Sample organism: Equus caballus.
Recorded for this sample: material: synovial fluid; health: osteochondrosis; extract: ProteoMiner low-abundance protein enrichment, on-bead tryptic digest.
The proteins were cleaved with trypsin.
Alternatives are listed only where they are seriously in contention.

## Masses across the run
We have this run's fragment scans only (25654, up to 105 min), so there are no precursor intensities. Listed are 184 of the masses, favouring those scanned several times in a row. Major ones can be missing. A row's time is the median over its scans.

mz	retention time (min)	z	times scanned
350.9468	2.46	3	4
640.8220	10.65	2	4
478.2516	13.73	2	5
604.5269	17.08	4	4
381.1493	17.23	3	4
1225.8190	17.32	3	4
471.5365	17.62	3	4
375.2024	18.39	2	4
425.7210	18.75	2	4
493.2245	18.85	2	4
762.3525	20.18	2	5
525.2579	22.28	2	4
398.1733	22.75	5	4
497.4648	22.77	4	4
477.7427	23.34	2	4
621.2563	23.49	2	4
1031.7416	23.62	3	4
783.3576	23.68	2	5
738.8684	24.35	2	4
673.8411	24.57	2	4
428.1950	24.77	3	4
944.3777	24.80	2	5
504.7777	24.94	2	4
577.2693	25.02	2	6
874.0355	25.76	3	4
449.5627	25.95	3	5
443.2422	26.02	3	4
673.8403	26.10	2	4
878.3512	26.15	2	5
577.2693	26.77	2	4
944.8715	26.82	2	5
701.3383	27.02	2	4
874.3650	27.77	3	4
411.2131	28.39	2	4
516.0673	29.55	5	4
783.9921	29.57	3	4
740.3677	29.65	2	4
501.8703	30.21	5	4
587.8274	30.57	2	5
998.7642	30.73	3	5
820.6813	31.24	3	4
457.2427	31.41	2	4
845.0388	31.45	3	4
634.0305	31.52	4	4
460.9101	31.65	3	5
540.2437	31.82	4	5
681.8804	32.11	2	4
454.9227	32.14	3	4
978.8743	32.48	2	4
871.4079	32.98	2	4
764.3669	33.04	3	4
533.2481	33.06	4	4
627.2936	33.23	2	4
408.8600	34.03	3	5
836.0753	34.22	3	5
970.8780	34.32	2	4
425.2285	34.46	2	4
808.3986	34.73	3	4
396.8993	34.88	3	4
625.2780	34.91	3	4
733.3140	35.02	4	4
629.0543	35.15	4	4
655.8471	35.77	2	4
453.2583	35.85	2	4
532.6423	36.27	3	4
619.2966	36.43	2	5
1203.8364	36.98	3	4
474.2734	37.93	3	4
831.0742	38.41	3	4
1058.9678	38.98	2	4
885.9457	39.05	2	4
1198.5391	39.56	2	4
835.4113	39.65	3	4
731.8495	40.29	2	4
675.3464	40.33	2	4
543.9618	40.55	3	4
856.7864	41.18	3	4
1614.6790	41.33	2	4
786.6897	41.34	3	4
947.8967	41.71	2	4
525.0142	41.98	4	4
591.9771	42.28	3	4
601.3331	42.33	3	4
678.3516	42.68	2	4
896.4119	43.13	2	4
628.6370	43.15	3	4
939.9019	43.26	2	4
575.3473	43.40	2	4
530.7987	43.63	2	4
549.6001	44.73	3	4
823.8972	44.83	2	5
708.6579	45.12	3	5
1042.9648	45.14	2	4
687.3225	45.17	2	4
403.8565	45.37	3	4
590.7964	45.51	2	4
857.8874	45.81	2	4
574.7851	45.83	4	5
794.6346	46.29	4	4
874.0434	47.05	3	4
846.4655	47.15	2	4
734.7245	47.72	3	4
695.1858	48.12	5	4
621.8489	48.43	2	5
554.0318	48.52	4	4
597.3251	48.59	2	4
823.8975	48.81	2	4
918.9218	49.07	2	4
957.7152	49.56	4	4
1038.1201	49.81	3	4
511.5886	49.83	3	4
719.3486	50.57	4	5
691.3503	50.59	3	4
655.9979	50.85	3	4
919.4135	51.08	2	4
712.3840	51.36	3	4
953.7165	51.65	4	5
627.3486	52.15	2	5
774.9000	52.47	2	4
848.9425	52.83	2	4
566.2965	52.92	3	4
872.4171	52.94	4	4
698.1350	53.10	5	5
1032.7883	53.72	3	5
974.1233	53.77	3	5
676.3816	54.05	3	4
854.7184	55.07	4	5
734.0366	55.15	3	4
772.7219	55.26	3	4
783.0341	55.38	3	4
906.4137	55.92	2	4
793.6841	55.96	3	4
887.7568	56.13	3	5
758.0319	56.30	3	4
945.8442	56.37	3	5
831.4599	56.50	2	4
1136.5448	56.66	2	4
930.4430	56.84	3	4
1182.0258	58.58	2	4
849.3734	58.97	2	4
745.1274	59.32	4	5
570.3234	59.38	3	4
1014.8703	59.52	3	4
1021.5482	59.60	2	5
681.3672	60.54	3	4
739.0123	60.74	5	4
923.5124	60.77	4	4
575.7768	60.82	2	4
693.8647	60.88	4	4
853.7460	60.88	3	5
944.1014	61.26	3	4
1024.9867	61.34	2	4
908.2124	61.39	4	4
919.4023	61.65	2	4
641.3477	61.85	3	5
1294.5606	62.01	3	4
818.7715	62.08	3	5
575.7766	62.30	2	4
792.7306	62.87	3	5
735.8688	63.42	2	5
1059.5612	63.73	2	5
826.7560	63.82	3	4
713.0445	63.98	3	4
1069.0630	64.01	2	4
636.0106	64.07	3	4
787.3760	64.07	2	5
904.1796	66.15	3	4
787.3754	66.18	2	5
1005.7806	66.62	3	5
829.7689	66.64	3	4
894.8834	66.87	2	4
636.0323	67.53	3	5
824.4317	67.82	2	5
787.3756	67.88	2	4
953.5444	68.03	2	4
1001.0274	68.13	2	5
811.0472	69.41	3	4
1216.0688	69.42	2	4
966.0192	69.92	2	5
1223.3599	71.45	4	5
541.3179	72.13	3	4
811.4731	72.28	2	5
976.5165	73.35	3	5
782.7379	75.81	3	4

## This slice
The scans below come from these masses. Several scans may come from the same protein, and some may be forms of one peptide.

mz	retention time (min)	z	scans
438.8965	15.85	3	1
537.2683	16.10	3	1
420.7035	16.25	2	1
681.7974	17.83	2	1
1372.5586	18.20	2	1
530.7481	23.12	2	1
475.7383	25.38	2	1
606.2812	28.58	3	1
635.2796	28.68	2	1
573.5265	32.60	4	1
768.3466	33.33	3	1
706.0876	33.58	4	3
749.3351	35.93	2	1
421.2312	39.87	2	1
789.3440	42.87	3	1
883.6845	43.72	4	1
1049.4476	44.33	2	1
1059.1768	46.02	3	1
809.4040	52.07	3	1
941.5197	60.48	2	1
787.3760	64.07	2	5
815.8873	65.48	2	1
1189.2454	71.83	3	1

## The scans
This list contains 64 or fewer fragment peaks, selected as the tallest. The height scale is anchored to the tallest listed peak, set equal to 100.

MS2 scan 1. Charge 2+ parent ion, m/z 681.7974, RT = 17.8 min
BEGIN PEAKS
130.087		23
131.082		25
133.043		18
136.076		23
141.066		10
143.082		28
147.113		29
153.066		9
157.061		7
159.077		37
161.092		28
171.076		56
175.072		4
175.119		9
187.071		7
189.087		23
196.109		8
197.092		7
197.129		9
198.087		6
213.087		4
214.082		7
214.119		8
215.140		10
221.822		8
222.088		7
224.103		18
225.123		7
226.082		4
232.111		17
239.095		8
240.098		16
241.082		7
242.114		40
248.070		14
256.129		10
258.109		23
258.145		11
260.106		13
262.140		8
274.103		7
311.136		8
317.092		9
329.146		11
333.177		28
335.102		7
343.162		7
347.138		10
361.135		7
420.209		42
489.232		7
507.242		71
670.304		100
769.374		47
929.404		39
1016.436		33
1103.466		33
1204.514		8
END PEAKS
Identified fragments: 147.11 [y1], 333.18 [y3], 420.21 [y4], 507.24 [y5], 670.30 [y6], 769.37 [y7], 929.40 [y8], 1016.44 [y9], 1103.47 [y10], 1204.51 [y11], 159.08 [b2], 130.09 [y1-NH3], 258.15 [y2-H2O], 489.23 [y5-H2O], 141.07 [b2-H2O], 242.11 [b3-H2O], 329.15 [b4-H2O], 131.08 [a2], 157.06 [internal SS-H2O], 161.09 [internal ST-CO], 171.08 [internal ST-H2O], 175.07 [internal SS], 187.07 [internal GE], 189.09 [internal ST], 232.11 [internal C[+57.0215]V-CO], 248.07 [internal SC[+57.0215]], 260.11 [internal C[+57.0215]V], 274.10 [internal SGE], 317.09 [internal SSC[+57.0215]-H2O], 335.10 [internal SSC[+57.0215]], 347.14 [internal SC[+57.0215]V], 361.14 [internal SSGE], 133.04 [immonium C(cam)], 136.08 [immonium Y]
Leading candidate: ASTSSC[+57.0215]VYSSGEK
Match probability: 99%
Competing matches: n/a

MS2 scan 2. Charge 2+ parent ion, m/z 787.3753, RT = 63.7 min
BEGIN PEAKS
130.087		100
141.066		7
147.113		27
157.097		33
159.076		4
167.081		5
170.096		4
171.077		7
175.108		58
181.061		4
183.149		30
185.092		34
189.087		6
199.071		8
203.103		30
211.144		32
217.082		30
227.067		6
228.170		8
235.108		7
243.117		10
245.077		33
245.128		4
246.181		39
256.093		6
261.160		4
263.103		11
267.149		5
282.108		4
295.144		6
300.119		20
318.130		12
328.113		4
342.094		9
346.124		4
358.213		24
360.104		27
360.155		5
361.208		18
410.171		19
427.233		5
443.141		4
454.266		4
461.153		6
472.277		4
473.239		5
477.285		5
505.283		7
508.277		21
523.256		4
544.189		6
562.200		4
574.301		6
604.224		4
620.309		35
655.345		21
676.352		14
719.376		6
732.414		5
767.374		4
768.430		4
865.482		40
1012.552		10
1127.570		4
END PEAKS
Identified fragments: 147.11 [y1], 246.18 [y2], 361.21 [y3], 508.28 [y4], 655.35 [y5], 768.43 [y6], 865.48 [y7], 1012.55 [y8], 1127.57 [y9], 203.10 [b2], 318.13 [b3], 562.20 [b5], 130.09 [y1-NH3], 228.17 [y2-H2O], 185.09 [b2-H2O], 300.12 [b3-H2O], 544.19 [b5-H2O], 175.11 [a2], 183.15 [internal PL-CO], 189.09 [internal TD-CO], 199.07 [internal TD-H2O], 211.14 [internal PL], 217.08 [internal TD], 227.07 [internal DE-H2O], 235.11 [internal DF-CO], 245.08 [internal DE], 245.13 [internal FP], 261.16 [internal LF], 263.10 [internal DF], 267.15 [internal FF-CO], 295.14 [internal FF], 328.11 [internal TDE-H2O], 342.09 [internal DED-H2O], 346.12 [internal TDE], 358.21 [internal FPL], 360.10 [internal DED], 360.16 [internal DFP], 410.17 [internal FFD], 461.15 [internal TDED], 473.24 [internal DFPL], 505.28 [internal FPLF], 523.26 [internal LFFD], 620.31 [internal PLFFD], 719.38 [internal PLFFDV]
Leading candidate: TTDEDFPLFFDVK
Match probability: 99%
Competing matches: n/a

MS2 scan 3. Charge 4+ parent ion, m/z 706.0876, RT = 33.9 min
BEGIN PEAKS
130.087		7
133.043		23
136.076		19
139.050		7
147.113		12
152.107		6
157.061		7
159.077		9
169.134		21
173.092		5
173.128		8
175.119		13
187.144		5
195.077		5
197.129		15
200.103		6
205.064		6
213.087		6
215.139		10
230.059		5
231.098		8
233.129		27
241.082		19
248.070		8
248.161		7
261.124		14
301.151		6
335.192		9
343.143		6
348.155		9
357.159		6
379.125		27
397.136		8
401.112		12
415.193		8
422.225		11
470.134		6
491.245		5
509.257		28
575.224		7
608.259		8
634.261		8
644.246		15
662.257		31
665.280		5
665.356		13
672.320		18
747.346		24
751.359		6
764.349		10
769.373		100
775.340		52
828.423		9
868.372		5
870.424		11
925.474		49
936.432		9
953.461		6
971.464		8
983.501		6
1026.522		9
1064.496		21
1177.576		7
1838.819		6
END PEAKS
Identified fragments: 147.11 [y1], 248.16 [y2], 335.19 [y3], 422.23 [y4], 509.26 [y5], 672.32 [y6], 769.37 [y7], 870.42 [y8], 983.50 [y9], 415.19 [b3], 575.22 [b4], 662.26 [b5], 775.34 [b6], 971.46 [b8], 1838.82 [b17], 130.09 [y1-NH3], 491.25 [y5-H2O], 751.36 [y7-H2O], 644.25 [b5-H2O], 634.26 [a5], 747.35 [a6], 169.13 [internal PV-CO], 173.09 [internal TA], 187.14 [internal LT-CO], 197.13 [internal PV], 200.10 [internal AQ], 215.14 [internal LT], 230.06 [internal C[+57.0215]S-H2O], 233.13 [internal PY-CO], 248.07 [internal C[+57.0215]S], 261.12 [internal PY], 301.15 [internal TAQ], 348.16 [internal PYS], 357.16 [internal PVC[+57.0215]], 608.26 [internal PVC[+57.0215]GGH], 133.04 [immonium C(cam)], 136.08 [immonium Y]
Leading candidate: REEC[+57.0215]SIPVC[+57.0215]GGHGVTAQLTPYSSSTK
Match probability: 99%
Competing matches: n/a

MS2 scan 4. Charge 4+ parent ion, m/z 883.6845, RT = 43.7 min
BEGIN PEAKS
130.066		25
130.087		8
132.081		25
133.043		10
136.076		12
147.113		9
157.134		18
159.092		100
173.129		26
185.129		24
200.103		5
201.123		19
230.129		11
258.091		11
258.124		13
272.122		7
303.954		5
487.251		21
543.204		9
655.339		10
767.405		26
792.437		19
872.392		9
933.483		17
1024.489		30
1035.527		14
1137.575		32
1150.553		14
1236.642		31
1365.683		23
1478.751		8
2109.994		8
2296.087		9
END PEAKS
Identified fragments: 147.11 [y1], 792.44 [y6], 1035.53 [y8], 1150.55 [y9], 1365.68 [y11], 1478.75 [y12], 2109.99 [y19], 2296.09 [y20], 185.13 [b2], 767.41 [b8], 1024.49 [b10], 1137.58 [b11], 1236.64 [b12], 130.09 [y1-NH3], 157.13 [a2], 173.13 [internal VT-CO], 201.12 [internal VT], 230.13 [internal WA-CO], 258.09 [internal PC[+57.0215]], 258.12 [internal WA], 272.12 [internal AEA], 133.04 [immonium C(cam)], 159.09 [immonium W]
Leading candidate: LAVTTHGSPC[+57.0215]LVWASSDAEALSKDQDFNREVK
Match probability: 90%
Competing matches: n/a

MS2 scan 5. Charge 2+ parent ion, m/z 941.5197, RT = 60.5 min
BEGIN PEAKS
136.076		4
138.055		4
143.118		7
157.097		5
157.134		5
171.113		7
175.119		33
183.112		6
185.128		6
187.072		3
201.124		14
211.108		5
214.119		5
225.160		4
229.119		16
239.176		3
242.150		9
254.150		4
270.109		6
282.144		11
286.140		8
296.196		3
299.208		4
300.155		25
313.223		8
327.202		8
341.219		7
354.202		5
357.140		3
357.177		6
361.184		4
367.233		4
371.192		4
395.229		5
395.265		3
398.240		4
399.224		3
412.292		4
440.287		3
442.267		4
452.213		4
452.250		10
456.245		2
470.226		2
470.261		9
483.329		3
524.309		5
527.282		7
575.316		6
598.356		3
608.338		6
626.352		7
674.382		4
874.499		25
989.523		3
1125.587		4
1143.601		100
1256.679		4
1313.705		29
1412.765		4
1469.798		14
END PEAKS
Identified fragments: 175.12 [y1], 361.18 [y3], 575.32 [y5], 674.38 [y6], 874.50 [y8], 989.52 [y9], 1143.60 [y11], 1256.68 [y12], 1313.71 [y13], 1412.77 [y14], 1469.80 [y15], 229.12 [b2], 300.16 [b3], 470.26 [b5], 626.35 [b7], 1125.59 [y11-H2O], 211.11 [b2-H2O], 282.14 [b3-H2O], 395.23 [b4-H2O], 452.25 [b5-H2O], 608.34 [b7-H2O], 201.12 [a2], 442.27 [a5], 598.36 [a7], 143.12 [internal VA-CO], 157.10 [internal GV], 157.13 [internal AL-CO], 171.11 [internal VA], 185.13 [internal AL], 187.07 [internal AD], 214.12 [internal GVG], 242.15 [internal ALG], 270.11 [internal PGD], 327.20 [internal LGVG], 341.22 [internal VALG], 357.14 [internal PGDS], 367.23 [internal VGIP], 470.23 [internal PGDSI]
Leading candidate: EVALGVGIPGDSIVTLADR
Match probability: 99%
Competing matches: n/a

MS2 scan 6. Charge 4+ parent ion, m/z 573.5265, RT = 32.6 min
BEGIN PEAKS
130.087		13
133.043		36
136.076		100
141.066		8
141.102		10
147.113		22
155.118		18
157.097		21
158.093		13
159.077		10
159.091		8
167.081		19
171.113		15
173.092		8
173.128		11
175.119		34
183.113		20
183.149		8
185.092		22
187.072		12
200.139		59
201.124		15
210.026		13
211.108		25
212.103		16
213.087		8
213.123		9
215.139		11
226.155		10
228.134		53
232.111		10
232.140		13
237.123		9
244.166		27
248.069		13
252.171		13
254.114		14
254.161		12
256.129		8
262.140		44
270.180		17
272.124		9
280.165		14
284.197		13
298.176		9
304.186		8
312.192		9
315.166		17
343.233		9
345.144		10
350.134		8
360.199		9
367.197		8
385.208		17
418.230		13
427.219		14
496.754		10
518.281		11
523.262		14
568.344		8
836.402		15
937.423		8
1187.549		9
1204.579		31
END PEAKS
Identified fragments: 175.12 [y1], 232.14 [y2], 360.20 [y3], 523.26 [y4], 836.40 [y7], 496.75 [y8++], 1204.58 [y10], 228.13 [b2], 315.17 [b3], 158.09 [y1-NH3], 1187.55 [y10-NH3], 211.11 [b2-NH3], 200.14 [a2], 157.10 [internal SP-CO], 167.08 [internal SP-H2O], 173.13 [internal LS-CO], 183.11 [internal LS-H2O], 185.09 [internal SP], 201.12 [internal LS], 213.09 [internal PD], 248.07 [internal SC[+57.0215]], 254.11 [internal SPS-H2O], 272.12 [internal SPS], 280.17 [internal LSP-H2O], 298.18 [internal LSP], 385.21 [internal LSPS], 427.22 [internal PSLE], 133.04 [immonium C(cam)], 136.08 [immonium Y]
Leading candidate: NLSPSLESC[+57.0215]VPDRGQQYQGR
Match probability: 90%
Competing matches: n/a

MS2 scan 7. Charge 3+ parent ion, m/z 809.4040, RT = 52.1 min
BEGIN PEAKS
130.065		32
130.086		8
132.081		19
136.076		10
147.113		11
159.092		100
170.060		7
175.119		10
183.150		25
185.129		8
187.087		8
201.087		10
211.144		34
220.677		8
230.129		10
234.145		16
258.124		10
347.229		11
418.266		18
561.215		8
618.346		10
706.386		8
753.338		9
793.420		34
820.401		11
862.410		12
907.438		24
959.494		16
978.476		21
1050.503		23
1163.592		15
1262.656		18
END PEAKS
Identified fragments: 147.11 [y1], 234.15 [y2], 347.23 [y3], 418.27 [y4], 618.35 [y6], 820.40 [y8], 907.44 [y9], 978.48 [y10], 211.14 [b2], 706.39 [b7], 793.42 [b8], 1050.50 [b10], 1163.59 [b11], 1262.66 [b12], 130.09 [y1-NH3], 183.15 [a2], 185.13 [internal AL], 201.09 [internal AE], 230.13 [internal WA-CO], 258.12 [internal WA], 159.09 [immonium W]
Leading candidate: [+26.0157]-LAVTTHGSPC[+57.0215]LVWASSDAEALSK
Match probability: 85%
Competing matches: other [15%]

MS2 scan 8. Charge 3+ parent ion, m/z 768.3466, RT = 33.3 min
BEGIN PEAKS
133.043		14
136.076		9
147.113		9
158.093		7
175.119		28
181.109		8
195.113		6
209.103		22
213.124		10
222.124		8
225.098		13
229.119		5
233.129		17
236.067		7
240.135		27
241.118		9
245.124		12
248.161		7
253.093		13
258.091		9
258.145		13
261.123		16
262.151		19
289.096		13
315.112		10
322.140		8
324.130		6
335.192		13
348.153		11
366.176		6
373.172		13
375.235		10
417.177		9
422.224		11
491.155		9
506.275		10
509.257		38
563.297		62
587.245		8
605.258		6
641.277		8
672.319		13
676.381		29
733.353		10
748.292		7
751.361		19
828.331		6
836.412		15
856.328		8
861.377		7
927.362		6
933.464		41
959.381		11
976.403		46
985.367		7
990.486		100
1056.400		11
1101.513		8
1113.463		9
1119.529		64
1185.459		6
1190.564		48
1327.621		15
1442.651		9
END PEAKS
Identified fragments: 175.12 [y1], 262.15 [y2], 375.24 [y3], 506.28 [y4], 563.30 [y5], 676.38 [y6], 836.41 [y7], 933.46 [y8], 990.49 [y9], 1119.53 [y10], 1190.56 [y11], 1327.62 [y12], 1442.65 [y13], 258.15 [b2], 373.17 [b3], 748.29 [b6], 861.38 [b7], 976.40 [b8], 1113.46 [b9], 158.09 [y1-NH3], 245.12 [y2-NH3], 1101.51 [y10-H2O], 240.14 [b2-H2O], 241.12 [b2-NH3], 959.38 [b8-NH3], 181.11 [internal HA-CO], 209.10 [internal HA], 225.10 [internal DH-CO], 229.12 [internal LD], 253.09 [internal DH], 258.09 [internal PC[+57.0215]], 289.10 [internal C[+57.0215]Q], 315.11 [internal GPC[+57.0215]], 324.13 [internal DHA], 366.18 [internal LDH], 491.16 [internal DSC[+57.0215]Q], 672.32 [internal PC[+57.0215]LGMI], 133.04 [immonium C(cam)]
Leading candidate: KEDSC[+57.0215]QLDHAEGPC[+57.0215]LGMISR
Match probability: 99%
Competing matches: n/a

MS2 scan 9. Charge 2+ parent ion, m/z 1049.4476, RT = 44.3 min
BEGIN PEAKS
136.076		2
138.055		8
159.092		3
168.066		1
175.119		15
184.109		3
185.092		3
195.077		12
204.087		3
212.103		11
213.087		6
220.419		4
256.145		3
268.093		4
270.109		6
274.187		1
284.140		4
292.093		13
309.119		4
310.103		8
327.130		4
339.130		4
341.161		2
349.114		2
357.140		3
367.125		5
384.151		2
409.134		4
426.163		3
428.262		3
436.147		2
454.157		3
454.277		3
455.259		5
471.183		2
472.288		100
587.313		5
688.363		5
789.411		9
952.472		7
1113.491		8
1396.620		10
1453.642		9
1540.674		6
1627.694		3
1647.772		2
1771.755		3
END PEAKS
Identified fragments: no ion series assigned
Leading candidate: no confident match

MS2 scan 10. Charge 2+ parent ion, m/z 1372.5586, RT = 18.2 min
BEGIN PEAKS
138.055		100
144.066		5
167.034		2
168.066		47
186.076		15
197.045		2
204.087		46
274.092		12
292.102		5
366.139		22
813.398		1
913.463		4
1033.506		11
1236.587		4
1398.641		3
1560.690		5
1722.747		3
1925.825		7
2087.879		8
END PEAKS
Identified fragments: no ion series assigned
Leading candidate: unknown

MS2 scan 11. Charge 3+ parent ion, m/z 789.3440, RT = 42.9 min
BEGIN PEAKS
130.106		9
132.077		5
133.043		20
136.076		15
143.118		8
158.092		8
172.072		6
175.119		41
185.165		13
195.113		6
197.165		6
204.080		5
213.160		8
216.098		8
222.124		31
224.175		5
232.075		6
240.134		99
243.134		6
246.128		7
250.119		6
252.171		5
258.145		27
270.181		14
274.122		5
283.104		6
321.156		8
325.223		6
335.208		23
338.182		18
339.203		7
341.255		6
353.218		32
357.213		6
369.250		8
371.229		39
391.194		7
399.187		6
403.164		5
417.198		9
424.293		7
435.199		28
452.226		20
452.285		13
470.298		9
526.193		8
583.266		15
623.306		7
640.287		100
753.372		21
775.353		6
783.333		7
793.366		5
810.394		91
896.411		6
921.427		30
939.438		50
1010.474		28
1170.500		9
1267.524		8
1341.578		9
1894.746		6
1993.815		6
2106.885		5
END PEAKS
Identified fragments: 175.12 [y1], 338.18 [y2], 452.23 [y3], 583.27 [y4], 640.29 [y5], 753.37 [y6], 810.39 [y7], 939.44 [y8], 1010.47 [y9], 1170.50 [y10], 1341.58 [y12], 258.15 [b2], 371.23 [b3], 470.30 [b4], 783.33 [b6], 896.41 [b7], 158.09 [y1-NH3], 321.16 [y2-NH3], 435.20 [y3-NH3], 793.37 [y7-NH3], 921.43 [y8-H2O], 1267.52 [y11-NH3], 240.13 [b2-H2O], 353.22 [b3-H2O], 452.29 [b4-H2O], 172.07 [internal GN], 185.17 [internal LV-CO], 204.08 [internal C[+57.0215]A-CO], 213.16 [internal LV], 232.08 [internal C[+57.0215]A], 243.13 [internal LE], 246.13 [internal C[+57.0215]L-CO], 274.12 [internal C[+57.0215]L], 341.26 [internal KLV], 403.16 [internal C[+57.0215]LE], 526.19 [internal LVE[+23.9581]C[+57.0215]], 133.04 [immonium C(cam)], 136.08 [immonium Y]
Leading candidate: EKLVEC[+57.0215]LEGNC[+57.0215]AEGLGMNYR with an aluminium ion in place of three protons (+23.958 Da) (unlocalised)
Match probability: 90%
Competing matches: n/a

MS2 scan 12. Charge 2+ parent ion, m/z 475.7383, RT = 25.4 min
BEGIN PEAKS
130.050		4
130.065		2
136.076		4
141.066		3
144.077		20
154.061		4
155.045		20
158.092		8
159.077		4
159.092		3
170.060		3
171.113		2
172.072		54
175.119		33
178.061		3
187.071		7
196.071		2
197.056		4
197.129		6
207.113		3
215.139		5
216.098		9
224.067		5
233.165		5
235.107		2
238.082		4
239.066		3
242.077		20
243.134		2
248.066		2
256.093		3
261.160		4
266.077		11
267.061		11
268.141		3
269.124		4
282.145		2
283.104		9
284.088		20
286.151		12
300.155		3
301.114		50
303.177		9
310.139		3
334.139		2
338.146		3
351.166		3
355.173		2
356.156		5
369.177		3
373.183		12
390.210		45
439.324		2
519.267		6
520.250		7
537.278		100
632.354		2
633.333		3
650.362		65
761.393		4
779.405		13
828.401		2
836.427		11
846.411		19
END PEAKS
Identified fragments: 175.12 [y1], 303.18 [y2], 390.21 [y3], 537.28 [y4], 650.36 [y5], 779.41 [y6], 836.43 [y7], 172.07 [b2], 301.11 [b3], 158.09 [y1-NH3], 286.15 [y2-NH3], 373.18 [y3-NH3], 519.27 [y4-H2O], 520.25 [y4-NH3], 632.35 [y5-H2O], 633.33 [y5-NH3], 761.39 [y6-H2O], 154.06 [b2-H2O], 155.05 [b2-NH3], 283.10 [b3-H2O], 284.09 [b3-NH3], 144.08 [a2], 159.08 [internal GE-CO], 187.07 [internal GE], 207.11 [internal FS-CO], 215.14 [internal EI-CO], 216.10 [internal SQ], 233.17 [internal IF-CO], 235.11 [internal FS], 243.13 [internal EI], 261.16 [internal IF], 282.15 [internal GEI-H2O], 300.16 [internal GEI]
Leading candidate: NGEIFSQR
Match probability: 99%
Competing matches: n/a

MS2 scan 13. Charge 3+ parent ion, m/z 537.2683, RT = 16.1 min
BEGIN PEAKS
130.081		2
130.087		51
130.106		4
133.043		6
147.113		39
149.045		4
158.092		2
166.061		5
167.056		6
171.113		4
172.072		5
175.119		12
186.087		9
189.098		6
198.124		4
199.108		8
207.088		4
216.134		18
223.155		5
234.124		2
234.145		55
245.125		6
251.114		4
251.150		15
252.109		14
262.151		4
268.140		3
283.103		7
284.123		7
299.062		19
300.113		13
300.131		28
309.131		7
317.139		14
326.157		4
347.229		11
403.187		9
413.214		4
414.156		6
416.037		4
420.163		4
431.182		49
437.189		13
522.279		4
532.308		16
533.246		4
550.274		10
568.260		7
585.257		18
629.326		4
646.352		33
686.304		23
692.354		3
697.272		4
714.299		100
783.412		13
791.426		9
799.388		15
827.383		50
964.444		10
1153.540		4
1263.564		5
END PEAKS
Identified fragments: 147.11 [y1], 234.15 [y2], 347.23 [y3], 532.31 [y5], 646.35 [y6], 783.41 [y7], 317.14 [b2], 431.18 [b3], 585.26 [b5], 714.30 [b6], 827.38 [b7], 964.44 [b8], 568.26 [b10++], 1263.56 [b11], 130.09 [y1-NH3], 216.13 [y2-H2O], 629.33 [y6-NH3], 300.11 [b2-NH3], 414.16 [b3-NH3], 207.09 [b3-H2O++], 284.12 [b5-H2O++], 697.27 [b6-NH3], 133.04 [a1], 403.19 [a3], 686.30 [a6], 799.39 [a7], 158.09 [internal GQ-CO], 172.07 [internal NG], 186.09 [internal GQ], 223.16 [internal LH-CO], 251.15 [internal LH], 252.11 [internal HN], 300.13 [internal NGQ], 309.13 [internal HNG], 413.21 [internal NGQI], 437.19 [internal HNGQ]
Leading candidate: C[+57.0215]RNPGELHNGQISK
Match probability: 99%
Competing matches: n/a

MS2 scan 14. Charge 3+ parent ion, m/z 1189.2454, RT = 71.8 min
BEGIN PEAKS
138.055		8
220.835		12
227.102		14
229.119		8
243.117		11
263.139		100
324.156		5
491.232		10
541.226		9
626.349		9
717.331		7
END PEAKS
Identified fragments: 263.14 [y2], 491.23 [y4], 717.33 [y6], 229.12 [b2], 626.35 [b7], 227.10 [internal EP], 324.16 [internal PEP], 541.23 [internal PGEQE]
Leading candidate: EVALGVGIPGDSIVTLADRGEC[+57.0215]VPGEQEPEPMPF
Match probability: 60%
Competing matches: other [40%]

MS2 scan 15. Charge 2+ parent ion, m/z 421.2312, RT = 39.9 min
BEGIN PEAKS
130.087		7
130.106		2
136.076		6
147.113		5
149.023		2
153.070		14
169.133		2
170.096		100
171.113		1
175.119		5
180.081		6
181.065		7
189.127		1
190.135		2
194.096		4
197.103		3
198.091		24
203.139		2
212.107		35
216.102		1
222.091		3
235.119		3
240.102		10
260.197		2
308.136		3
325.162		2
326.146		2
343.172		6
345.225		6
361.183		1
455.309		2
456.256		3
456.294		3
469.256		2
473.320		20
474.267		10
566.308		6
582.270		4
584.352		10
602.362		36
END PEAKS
Identified fragments: 175.12 [y1], 361.18 [y3], 474.27 [y4], 602.36 [y5], 343.17 [y3-H2O], 456.26 [y4-H2O], 584.35 [y5-H2O]
Leading candidate: [-17.0265]-QQKIADR
Match probability: 75%
Competing matches: other [25%]

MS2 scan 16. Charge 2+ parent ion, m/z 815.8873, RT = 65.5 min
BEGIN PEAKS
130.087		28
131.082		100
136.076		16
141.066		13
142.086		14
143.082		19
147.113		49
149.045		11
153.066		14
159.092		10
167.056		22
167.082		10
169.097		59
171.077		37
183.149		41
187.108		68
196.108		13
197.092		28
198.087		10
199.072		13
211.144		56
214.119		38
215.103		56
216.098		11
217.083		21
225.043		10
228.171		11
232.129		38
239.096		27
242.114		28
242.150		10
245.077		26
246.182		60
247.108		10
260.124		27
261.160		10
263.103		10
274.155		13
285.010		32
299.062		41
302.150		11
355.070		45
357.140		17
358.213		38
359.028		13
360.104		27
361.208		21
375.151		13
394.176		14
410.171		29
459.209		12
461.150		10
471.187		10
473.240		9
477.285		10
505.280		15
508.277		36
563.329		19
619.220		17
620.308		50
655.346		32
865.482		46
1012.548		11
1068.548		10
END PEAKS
Compared with scan 2, the neutral mass is about 57.02 Da heavier. The peaks in common include that scan's y1, y2, y3, y4, y5, y7 and y8. Shifted by that mass: scan 2's b2 to 260.12, b3 to 375.15, b5 to 619.22.
Identified fragments: 147.11 [y1], 246.18 [y2], 361.21 [y3], 508.28 [y4], 655.35 [y5], 865.48 [y7], 1012.55 [y8], 260.12 [b2], 375.15 [b3], 619.22 [b5], 130.09 [y1-NH3], 228.17 [y2-H2O], 242.11 [b2-H2O], 357.14 [b3-H2O], 131.08 [a1], 232.13 [a2], 358.21 [internal FPL], 360.10 [internal DED], 410.17 [internal FFD], 461.15 [internal TDED], 473.24 [internal DFPL], 505.28 [internal FPLF], 620.31 [internal PLFFD]
Leading candidate: [+57.0215]-TTDEDFPLFFDVK
Match probability: 75%
Competing matches: other [25%]

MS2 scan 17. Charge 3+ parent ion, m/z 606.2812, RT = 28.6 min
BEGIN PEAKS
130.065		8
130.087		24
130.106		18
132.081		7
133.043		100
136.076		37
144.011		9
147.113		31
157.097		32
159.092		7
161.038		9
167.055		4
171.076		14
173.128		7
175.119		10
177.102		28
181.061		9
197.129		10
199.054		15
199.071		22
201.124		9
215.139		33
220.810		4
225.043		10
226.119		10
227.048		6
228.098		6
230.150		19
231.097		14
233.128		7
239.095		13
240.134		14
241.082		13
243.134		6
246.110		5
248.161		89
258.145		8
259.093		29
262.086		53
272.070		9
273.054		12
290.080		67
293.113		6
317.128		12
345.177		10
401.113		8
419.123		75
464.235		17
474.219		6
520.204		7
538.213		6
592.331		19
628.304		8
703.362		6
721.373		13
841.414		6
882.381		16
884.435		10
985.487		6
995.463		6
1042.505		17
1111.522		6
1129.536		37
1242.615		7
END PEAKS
Identified fragments: 147.11 [y1], 248.16 [y2], 464.24 [y4], 592.33 [y5], 721.37 [y6], 884.44 [y7], 985.49 [y8], 1042.51 [y9], 1129.54 [y10], 1242.62 [y11], 157.10 [b2], 317.13 [b3], 130.09 [y1-NH3], 230.15 [y2-H2O], 345.18 [y3-H2O], 703.36 [y6-H2O], 1111.52 [y10-H2O], 228.10 [internal SGT-H2O], 240.13 [internal ISG-H2O], 246.11 [internal SGT], 258.15 [internal ISG], 401.11 [internal C[+57.0215]EE-H2O], 419.12 [internal C[+57.0215]EE], 474.22 [internal EKTD], 133.04 [immonium C(cam)], 136.08 [immonium Y]
Leading candidate: GVC[+57.0215]EEISGTYEKTDTK
Match probability: 99%
Competing matches: n/a

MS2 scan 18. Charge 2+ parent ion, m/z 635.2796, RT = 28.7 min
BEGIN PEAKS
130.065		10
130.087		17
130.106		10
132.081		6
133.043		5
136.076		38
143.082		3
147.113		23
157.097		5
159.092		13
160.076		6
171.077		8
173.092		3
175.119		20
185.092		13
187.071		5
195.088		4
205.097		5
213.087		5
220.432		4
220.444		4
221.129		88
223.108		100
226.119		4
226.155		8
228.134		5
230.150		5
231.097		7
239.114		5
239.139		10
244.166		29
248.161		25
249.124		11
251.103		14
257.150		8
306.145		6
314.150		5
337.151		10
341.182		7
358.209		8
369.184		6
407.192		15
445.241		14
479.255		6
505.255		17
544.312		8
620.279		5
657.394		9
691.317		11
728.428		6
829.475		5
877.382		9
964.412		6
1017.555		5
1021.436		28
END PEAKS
Identified fragments: 175.12 [y1], 505.26 [y4], 620.28 [y5], 691.32 [y6], 877.38 [y8], 964.41 [y9], 1021.44 [y10], 249.12 [b2], 306.15 [b3], 221.13 [a2], 133.04 [immonium C(cam)]
Leading candidate: TFGSGEADC[+57.0215]GLR
Match probability: 99%
Competing matches: n/a

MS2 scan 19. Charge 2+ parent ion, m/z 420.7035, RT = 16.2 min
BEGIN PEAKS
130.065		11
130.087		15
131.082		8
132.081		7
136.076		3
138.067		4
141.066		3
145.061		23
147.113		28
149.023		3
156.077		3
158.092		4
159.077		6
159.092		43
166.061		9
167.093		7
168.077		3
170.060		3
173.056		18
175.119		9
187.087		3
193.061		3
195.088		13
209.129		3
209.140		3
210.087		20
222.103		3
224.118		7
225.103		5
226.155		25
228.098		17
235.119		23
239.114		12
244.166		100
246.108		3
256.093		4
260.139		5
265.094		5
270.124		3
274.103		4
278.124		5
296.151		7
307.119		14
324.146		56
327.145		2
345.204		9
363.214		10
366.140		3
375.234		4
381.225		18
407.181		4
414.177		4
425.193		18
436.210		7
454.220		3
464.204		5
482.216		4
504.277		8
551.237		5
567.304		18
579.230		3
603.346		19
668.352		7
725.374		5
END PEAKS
Identified fragments: 147.11 [y1], 244.17 [y2], 381.23 [y3], 567.30 [y4], 668.35 [y5], 725.37 [y6], 173.06 [b2], 274.10 [b3], 130.09 [y1-NH3], 226.16 [y2-H2O], 363.21 [y3-H2O], 256.09 [b3-H2O], 579.23 [b5-H2O], 145.06 [a2], 246.11 [a3], 131.08 [internal GT-CO], 141.07 [internal GT-H2O], 159.08 [internal GT], 235.12 [internal HP], 296.15 [internal WH-CO], 324.15 [internal WH], 407.18 [internal TWH-H2O], 425.19 [internal TWH], 482.22 [internal GTWH], 159.09 [immonium W]
Leading candidate: DGTWHPK
Match probability: 99%
Competing matches: n/a

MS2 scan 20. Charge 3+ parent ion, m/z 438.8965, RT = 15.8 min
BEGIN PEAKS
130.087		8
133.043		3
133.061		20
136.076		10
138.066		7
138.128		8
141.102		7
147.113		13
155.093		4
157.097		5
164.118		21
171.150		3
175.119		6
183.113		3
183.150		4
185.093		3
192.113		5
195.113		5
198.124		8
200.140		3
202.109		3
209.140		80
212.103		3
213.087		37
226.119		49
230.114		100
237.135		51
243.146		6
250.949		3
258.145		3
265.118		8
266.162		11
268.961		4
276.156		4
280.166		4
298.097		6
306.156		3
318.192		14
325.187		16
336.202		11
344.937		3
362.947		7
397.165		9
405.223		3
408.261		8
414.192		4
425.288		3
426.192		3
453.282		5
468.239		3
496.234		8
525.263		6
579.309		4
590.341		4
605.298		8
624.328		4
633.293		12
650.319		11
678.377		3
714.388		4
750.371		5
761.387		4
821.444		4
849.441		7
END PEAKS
Identified fragments: 133.06 [y1], 230.11 [y2], 237.14 [b2], 336.20 [b3], 496.23 [b4], 633.29 [b5], 761.39 [b6], 212.10 [y2-H2O], 213.09 [y2-NH3], 318.19 [b3-H2O], 209.14 [a2], 468.24 [a4], 605.30 [a5], 198.12 [internal PQ-CO], 226.12 [internal PQ], 266.16 [internal HK], 298.10 [internal C[+57.0215]H], 325.19 [internal PQV], 397.17 [internal VC[+57.0215]H], 426.19 [internal C[+57.0215]HK], 453.28 [internal KPQV], 525.26 [internal VC[+57.0215]HK], 133.04 [immonium C(cam)]
Leading candidate: HVVC[+57.0215]HKPQVPN
Match probability: 99%
Competing matches: n/a

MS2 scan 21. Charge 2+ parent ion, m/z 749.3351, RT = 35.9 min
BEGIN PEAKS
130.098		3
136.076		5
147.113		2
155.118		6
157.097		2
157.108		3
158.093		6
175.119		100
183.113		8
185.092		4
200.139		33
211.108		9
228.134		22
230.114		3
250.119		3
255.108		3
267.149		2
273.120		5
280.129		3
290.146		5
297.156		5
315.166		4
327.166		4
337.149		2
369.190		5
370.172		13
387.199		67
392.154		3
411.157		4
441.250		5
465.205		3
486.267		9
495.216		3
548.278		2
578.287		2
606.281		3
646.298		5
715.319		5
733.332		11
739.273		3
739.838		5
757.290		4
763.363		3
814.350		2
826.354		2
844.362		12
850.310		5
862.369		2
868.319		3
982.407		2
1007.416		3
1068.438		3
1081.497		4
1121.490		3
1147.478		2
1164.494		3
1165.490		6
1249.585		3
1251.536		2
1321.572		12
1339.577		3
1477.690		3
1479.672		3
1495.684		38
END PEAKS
Relative to scan 6, the neutral mass is about 793.42 Da lighter. The peaks in common include that scan's b2, b3 and y1.
Identified fragments: 175.12 [y1], 290.15 [y2], 387.20 [y3], 486.27 [y4], 646.30 [y5], 733.33 [y6], 228.13 [b2], 315.17 [b3], 157.11 [y1-H2O], 158.09 [y1-NH3], 273.12 [y2-NH3], 369.19 [y3-H2O], 370.17 [y3-NH3], 715.32 [y6-H2O], 868.32 [y7-H2O], 1068.44 [y9-H2O], 1165.49 [y10-H2O], 211.11 [b2-NH3], 297.16 [b3-H2O], 200.14 [a2], 157.10 [internal SP-CO], 185.09 [internal SP]
Leading candidate: NLSPSLESC[+57.0215]VPDR with an aluminium ion in place of three protons (+23.958 Da); the site is not settled
Match probability: 90%
Competing matches: n/a

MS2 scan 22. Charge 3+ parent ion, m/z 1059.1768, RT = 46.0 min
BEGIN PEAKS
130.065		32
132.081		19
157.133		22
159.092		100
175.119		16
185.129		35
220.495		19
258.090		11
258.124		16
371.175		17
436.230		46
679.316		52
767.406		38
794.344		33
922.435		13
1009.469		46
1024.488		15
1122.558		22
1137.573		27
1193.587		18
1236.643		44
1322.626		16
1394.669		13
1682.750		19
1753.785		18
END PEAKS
Relative to scan 4, the neutral mass is about 356.20 Da lighter. Shared peaks include that scan's b2, b8, b10, b11 and b12. Moved by the same mass: that scan's y6 to 436.23 (y3 here), y8 to 679.32 (y5 here), y9 to 794.34 (y6 here), y11 to 1009.47 (y8 here), y12 to 1122.56 (y9 here).
Identified fragments: 175.12 [y1], 436.23 [y3], 679.32 [y5], 794.34 [y6], 922.44 [y7], 1009.47 [y8], 1122.56 [y9], 1193.59 [y10], 1322.63 [y11], 1682.75 [y15], 1753.79 [y16], 185.13 [b2], 767.41 [b8], 1024.49 [b10], 1137.57 [b11], 1236.64 [b12], 157.13 [a2], 258.09 [internal PC[+57.0215]], 258.12 [internal WA], 371.18 [internal PC[+57.0215]L], 159.09 [immonium W]
Leading candidate: LAVTTHGSPC[+57.0215]LVWASSDAEALSKDQDFNR
Match probability: 99%
Competing matches: n/a

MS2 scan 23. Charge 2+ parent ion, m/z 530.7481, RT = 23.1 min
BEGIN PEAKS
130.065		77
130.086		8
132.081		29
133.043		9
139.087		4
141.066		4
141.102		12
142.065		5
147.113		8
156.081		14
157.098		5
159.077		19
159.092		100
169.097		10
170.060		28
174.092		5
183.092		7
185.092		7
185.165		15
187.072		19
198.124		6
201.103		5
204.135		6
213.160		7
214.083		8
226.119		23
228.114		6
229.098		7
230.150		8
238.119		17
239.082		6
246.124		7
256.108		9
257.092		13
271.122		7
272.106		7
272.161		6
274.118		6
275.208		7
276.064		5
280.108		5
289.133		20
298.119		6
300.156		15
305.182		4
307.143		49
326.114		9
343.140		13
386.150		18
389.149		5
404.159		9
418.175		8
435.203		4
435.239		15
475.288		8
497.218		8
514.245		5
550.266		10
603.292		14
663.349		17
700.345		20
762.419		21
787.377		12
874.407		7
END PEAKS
Identified fragments: 147.11 [y1], 307.14 [y2], 435.20 [y3], 603.29 [y5], 700.35 [y6], 787.38 [y7], 874.41 [y8], 274.12 [b2], 130.09 [y1-NH3], 289.13 [y2-H2O], 418.18 [y3-NH3], 514.25 [y4-H2O], 256.11 [b2-H2O], 343.14 [b3-H2O], 246.12 [a2], 386.15 [internal PQC[+57.0215]], 133.04 [immonium C(cam)], 159.09 [immonium W]
Leading candidate: WSSPAPQC[+57.0215]K
Match probability: 99%
Competing matches: n/a
Likely interfering peptide: DAIVLDC[+57.0215]KK/2 at m/z 531.29, with 187.07 [b2], 275.21 [y2], 300.16 [b3], 435.24 [y3], 550.27 [y4], 663.35 [y5], 762.42 [y6]

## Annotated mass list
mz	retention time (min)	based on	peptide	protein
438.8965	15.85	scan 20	HVVC[+57.0215]HKPQVPN	C4BPA
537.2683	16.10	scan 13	C[+57.0215]RNPGELHNGQISK	C4BPA
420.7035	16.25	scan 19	DGTWHPK	C4BPA
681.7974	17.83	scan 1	ASTSSC[+57.0215]VYSSGEK	C4BPA
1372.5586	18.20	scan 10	unknown	-
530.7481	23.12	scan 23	WSSPAPQC[+57.0215]K	C4BPA
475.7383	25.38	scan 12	NGEIFSQR	C4BPA
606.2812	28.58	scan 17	GVC[+57.0215]EEISGTYEKTDTK	AMBP
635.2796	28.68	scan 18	TFGSGEADC[+57.0215]GLR	Prothrombin (F7BFJ1)
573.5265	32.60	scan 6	NLSPSLESC[+57.0215]VPDRGQQYQGR	Prothrombin (F7BFJ1)
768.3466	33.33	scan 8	KEDSC[+57.0215]QLDHAEGPC[+57.0215]LGMISR	AMBP
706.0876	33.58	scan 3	REEC[+57.0215]SIPVC[+57.0215]GGHGVTAQLTPYSSSTK	Prothrombin (F7BFJ1)
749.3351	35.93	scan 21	NLSPSLESC[+57.0215]VPDR with an aluminium ion in place of three protons (+23.958 Da) (unlocalised)	Prothrombin (F7BFJ1)
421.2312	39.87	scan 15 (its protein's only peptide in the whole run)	[-17.0265]-QQKIADR (uncertain)	EBAG9, if the peptide is right (rests on one peptide)
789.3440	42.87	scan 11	EKLVEC[+57.0215]LEGNC[+57.0215]AEGLGMNYR + an aluminium ion in place of three protons (+23.958 Da) (site open)	Prothrombin (F7BFJ1)
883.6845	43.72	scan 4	LAVTTHGSPC[+57.0215]LVWASSDAEALSKDQDFNREVK	Prothrombin (F7BFJ1)
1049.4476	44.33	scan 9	unknown	-
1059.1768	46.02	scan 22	LAVTTHGSPC[+57.0215]LVWASSDAEALSKDQDFNR	Prothrombin (F7BFJ1)
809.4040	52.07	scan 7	[+26.0157]-LAVTTHGSPC[+57.0215]LVWASSDAEALSK	Prothrombin (F7BFJ1)
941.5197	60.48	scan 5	EVALGVGIPGDSIVTLADR	AMBP
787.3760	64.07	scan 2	TTDEDFPLFFDVK	Prothrombin (F7BFJ1)
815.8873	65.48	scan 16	[+57.0215]-TTDEDFPLFFDVK (uncertain)	Prothrombin (F7BFJ1), if the peptide is right
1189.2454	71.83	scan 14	EVALGVGIPGDSIVTLADRGEC[+57.0215]VPGEQEPEPMPF (uncertain)	AMBP, if the peptide is right

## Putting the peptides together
- Scans 1, 12, 13, 19, 20 and 23: 6 peptides of Complement component 4 binding protein alpha (C4BPA, A0A3Q2HVB6). These scans cover residues 231-244, 354-364, 492-499, 502-514, 532-538 and 590-598 of its 714 residues.
- Scans 2, 3, 4, 6, 7, 11, 18, 21 and 22: 9 peptides of Prothrombin (F2, F7BFJ1). These scans cover residues 99-118, 179-256 and 315-339 of its 622 residues. Scan 16 may belong here too.
- Scans 5, 8 and 17: 3 peptides of Protein AMBP (AMBP, A0A5F5PEG5). These scans cover residues 89-104, 167-185 and 227-246 of its 352 residues. Scan 14 may belong here too.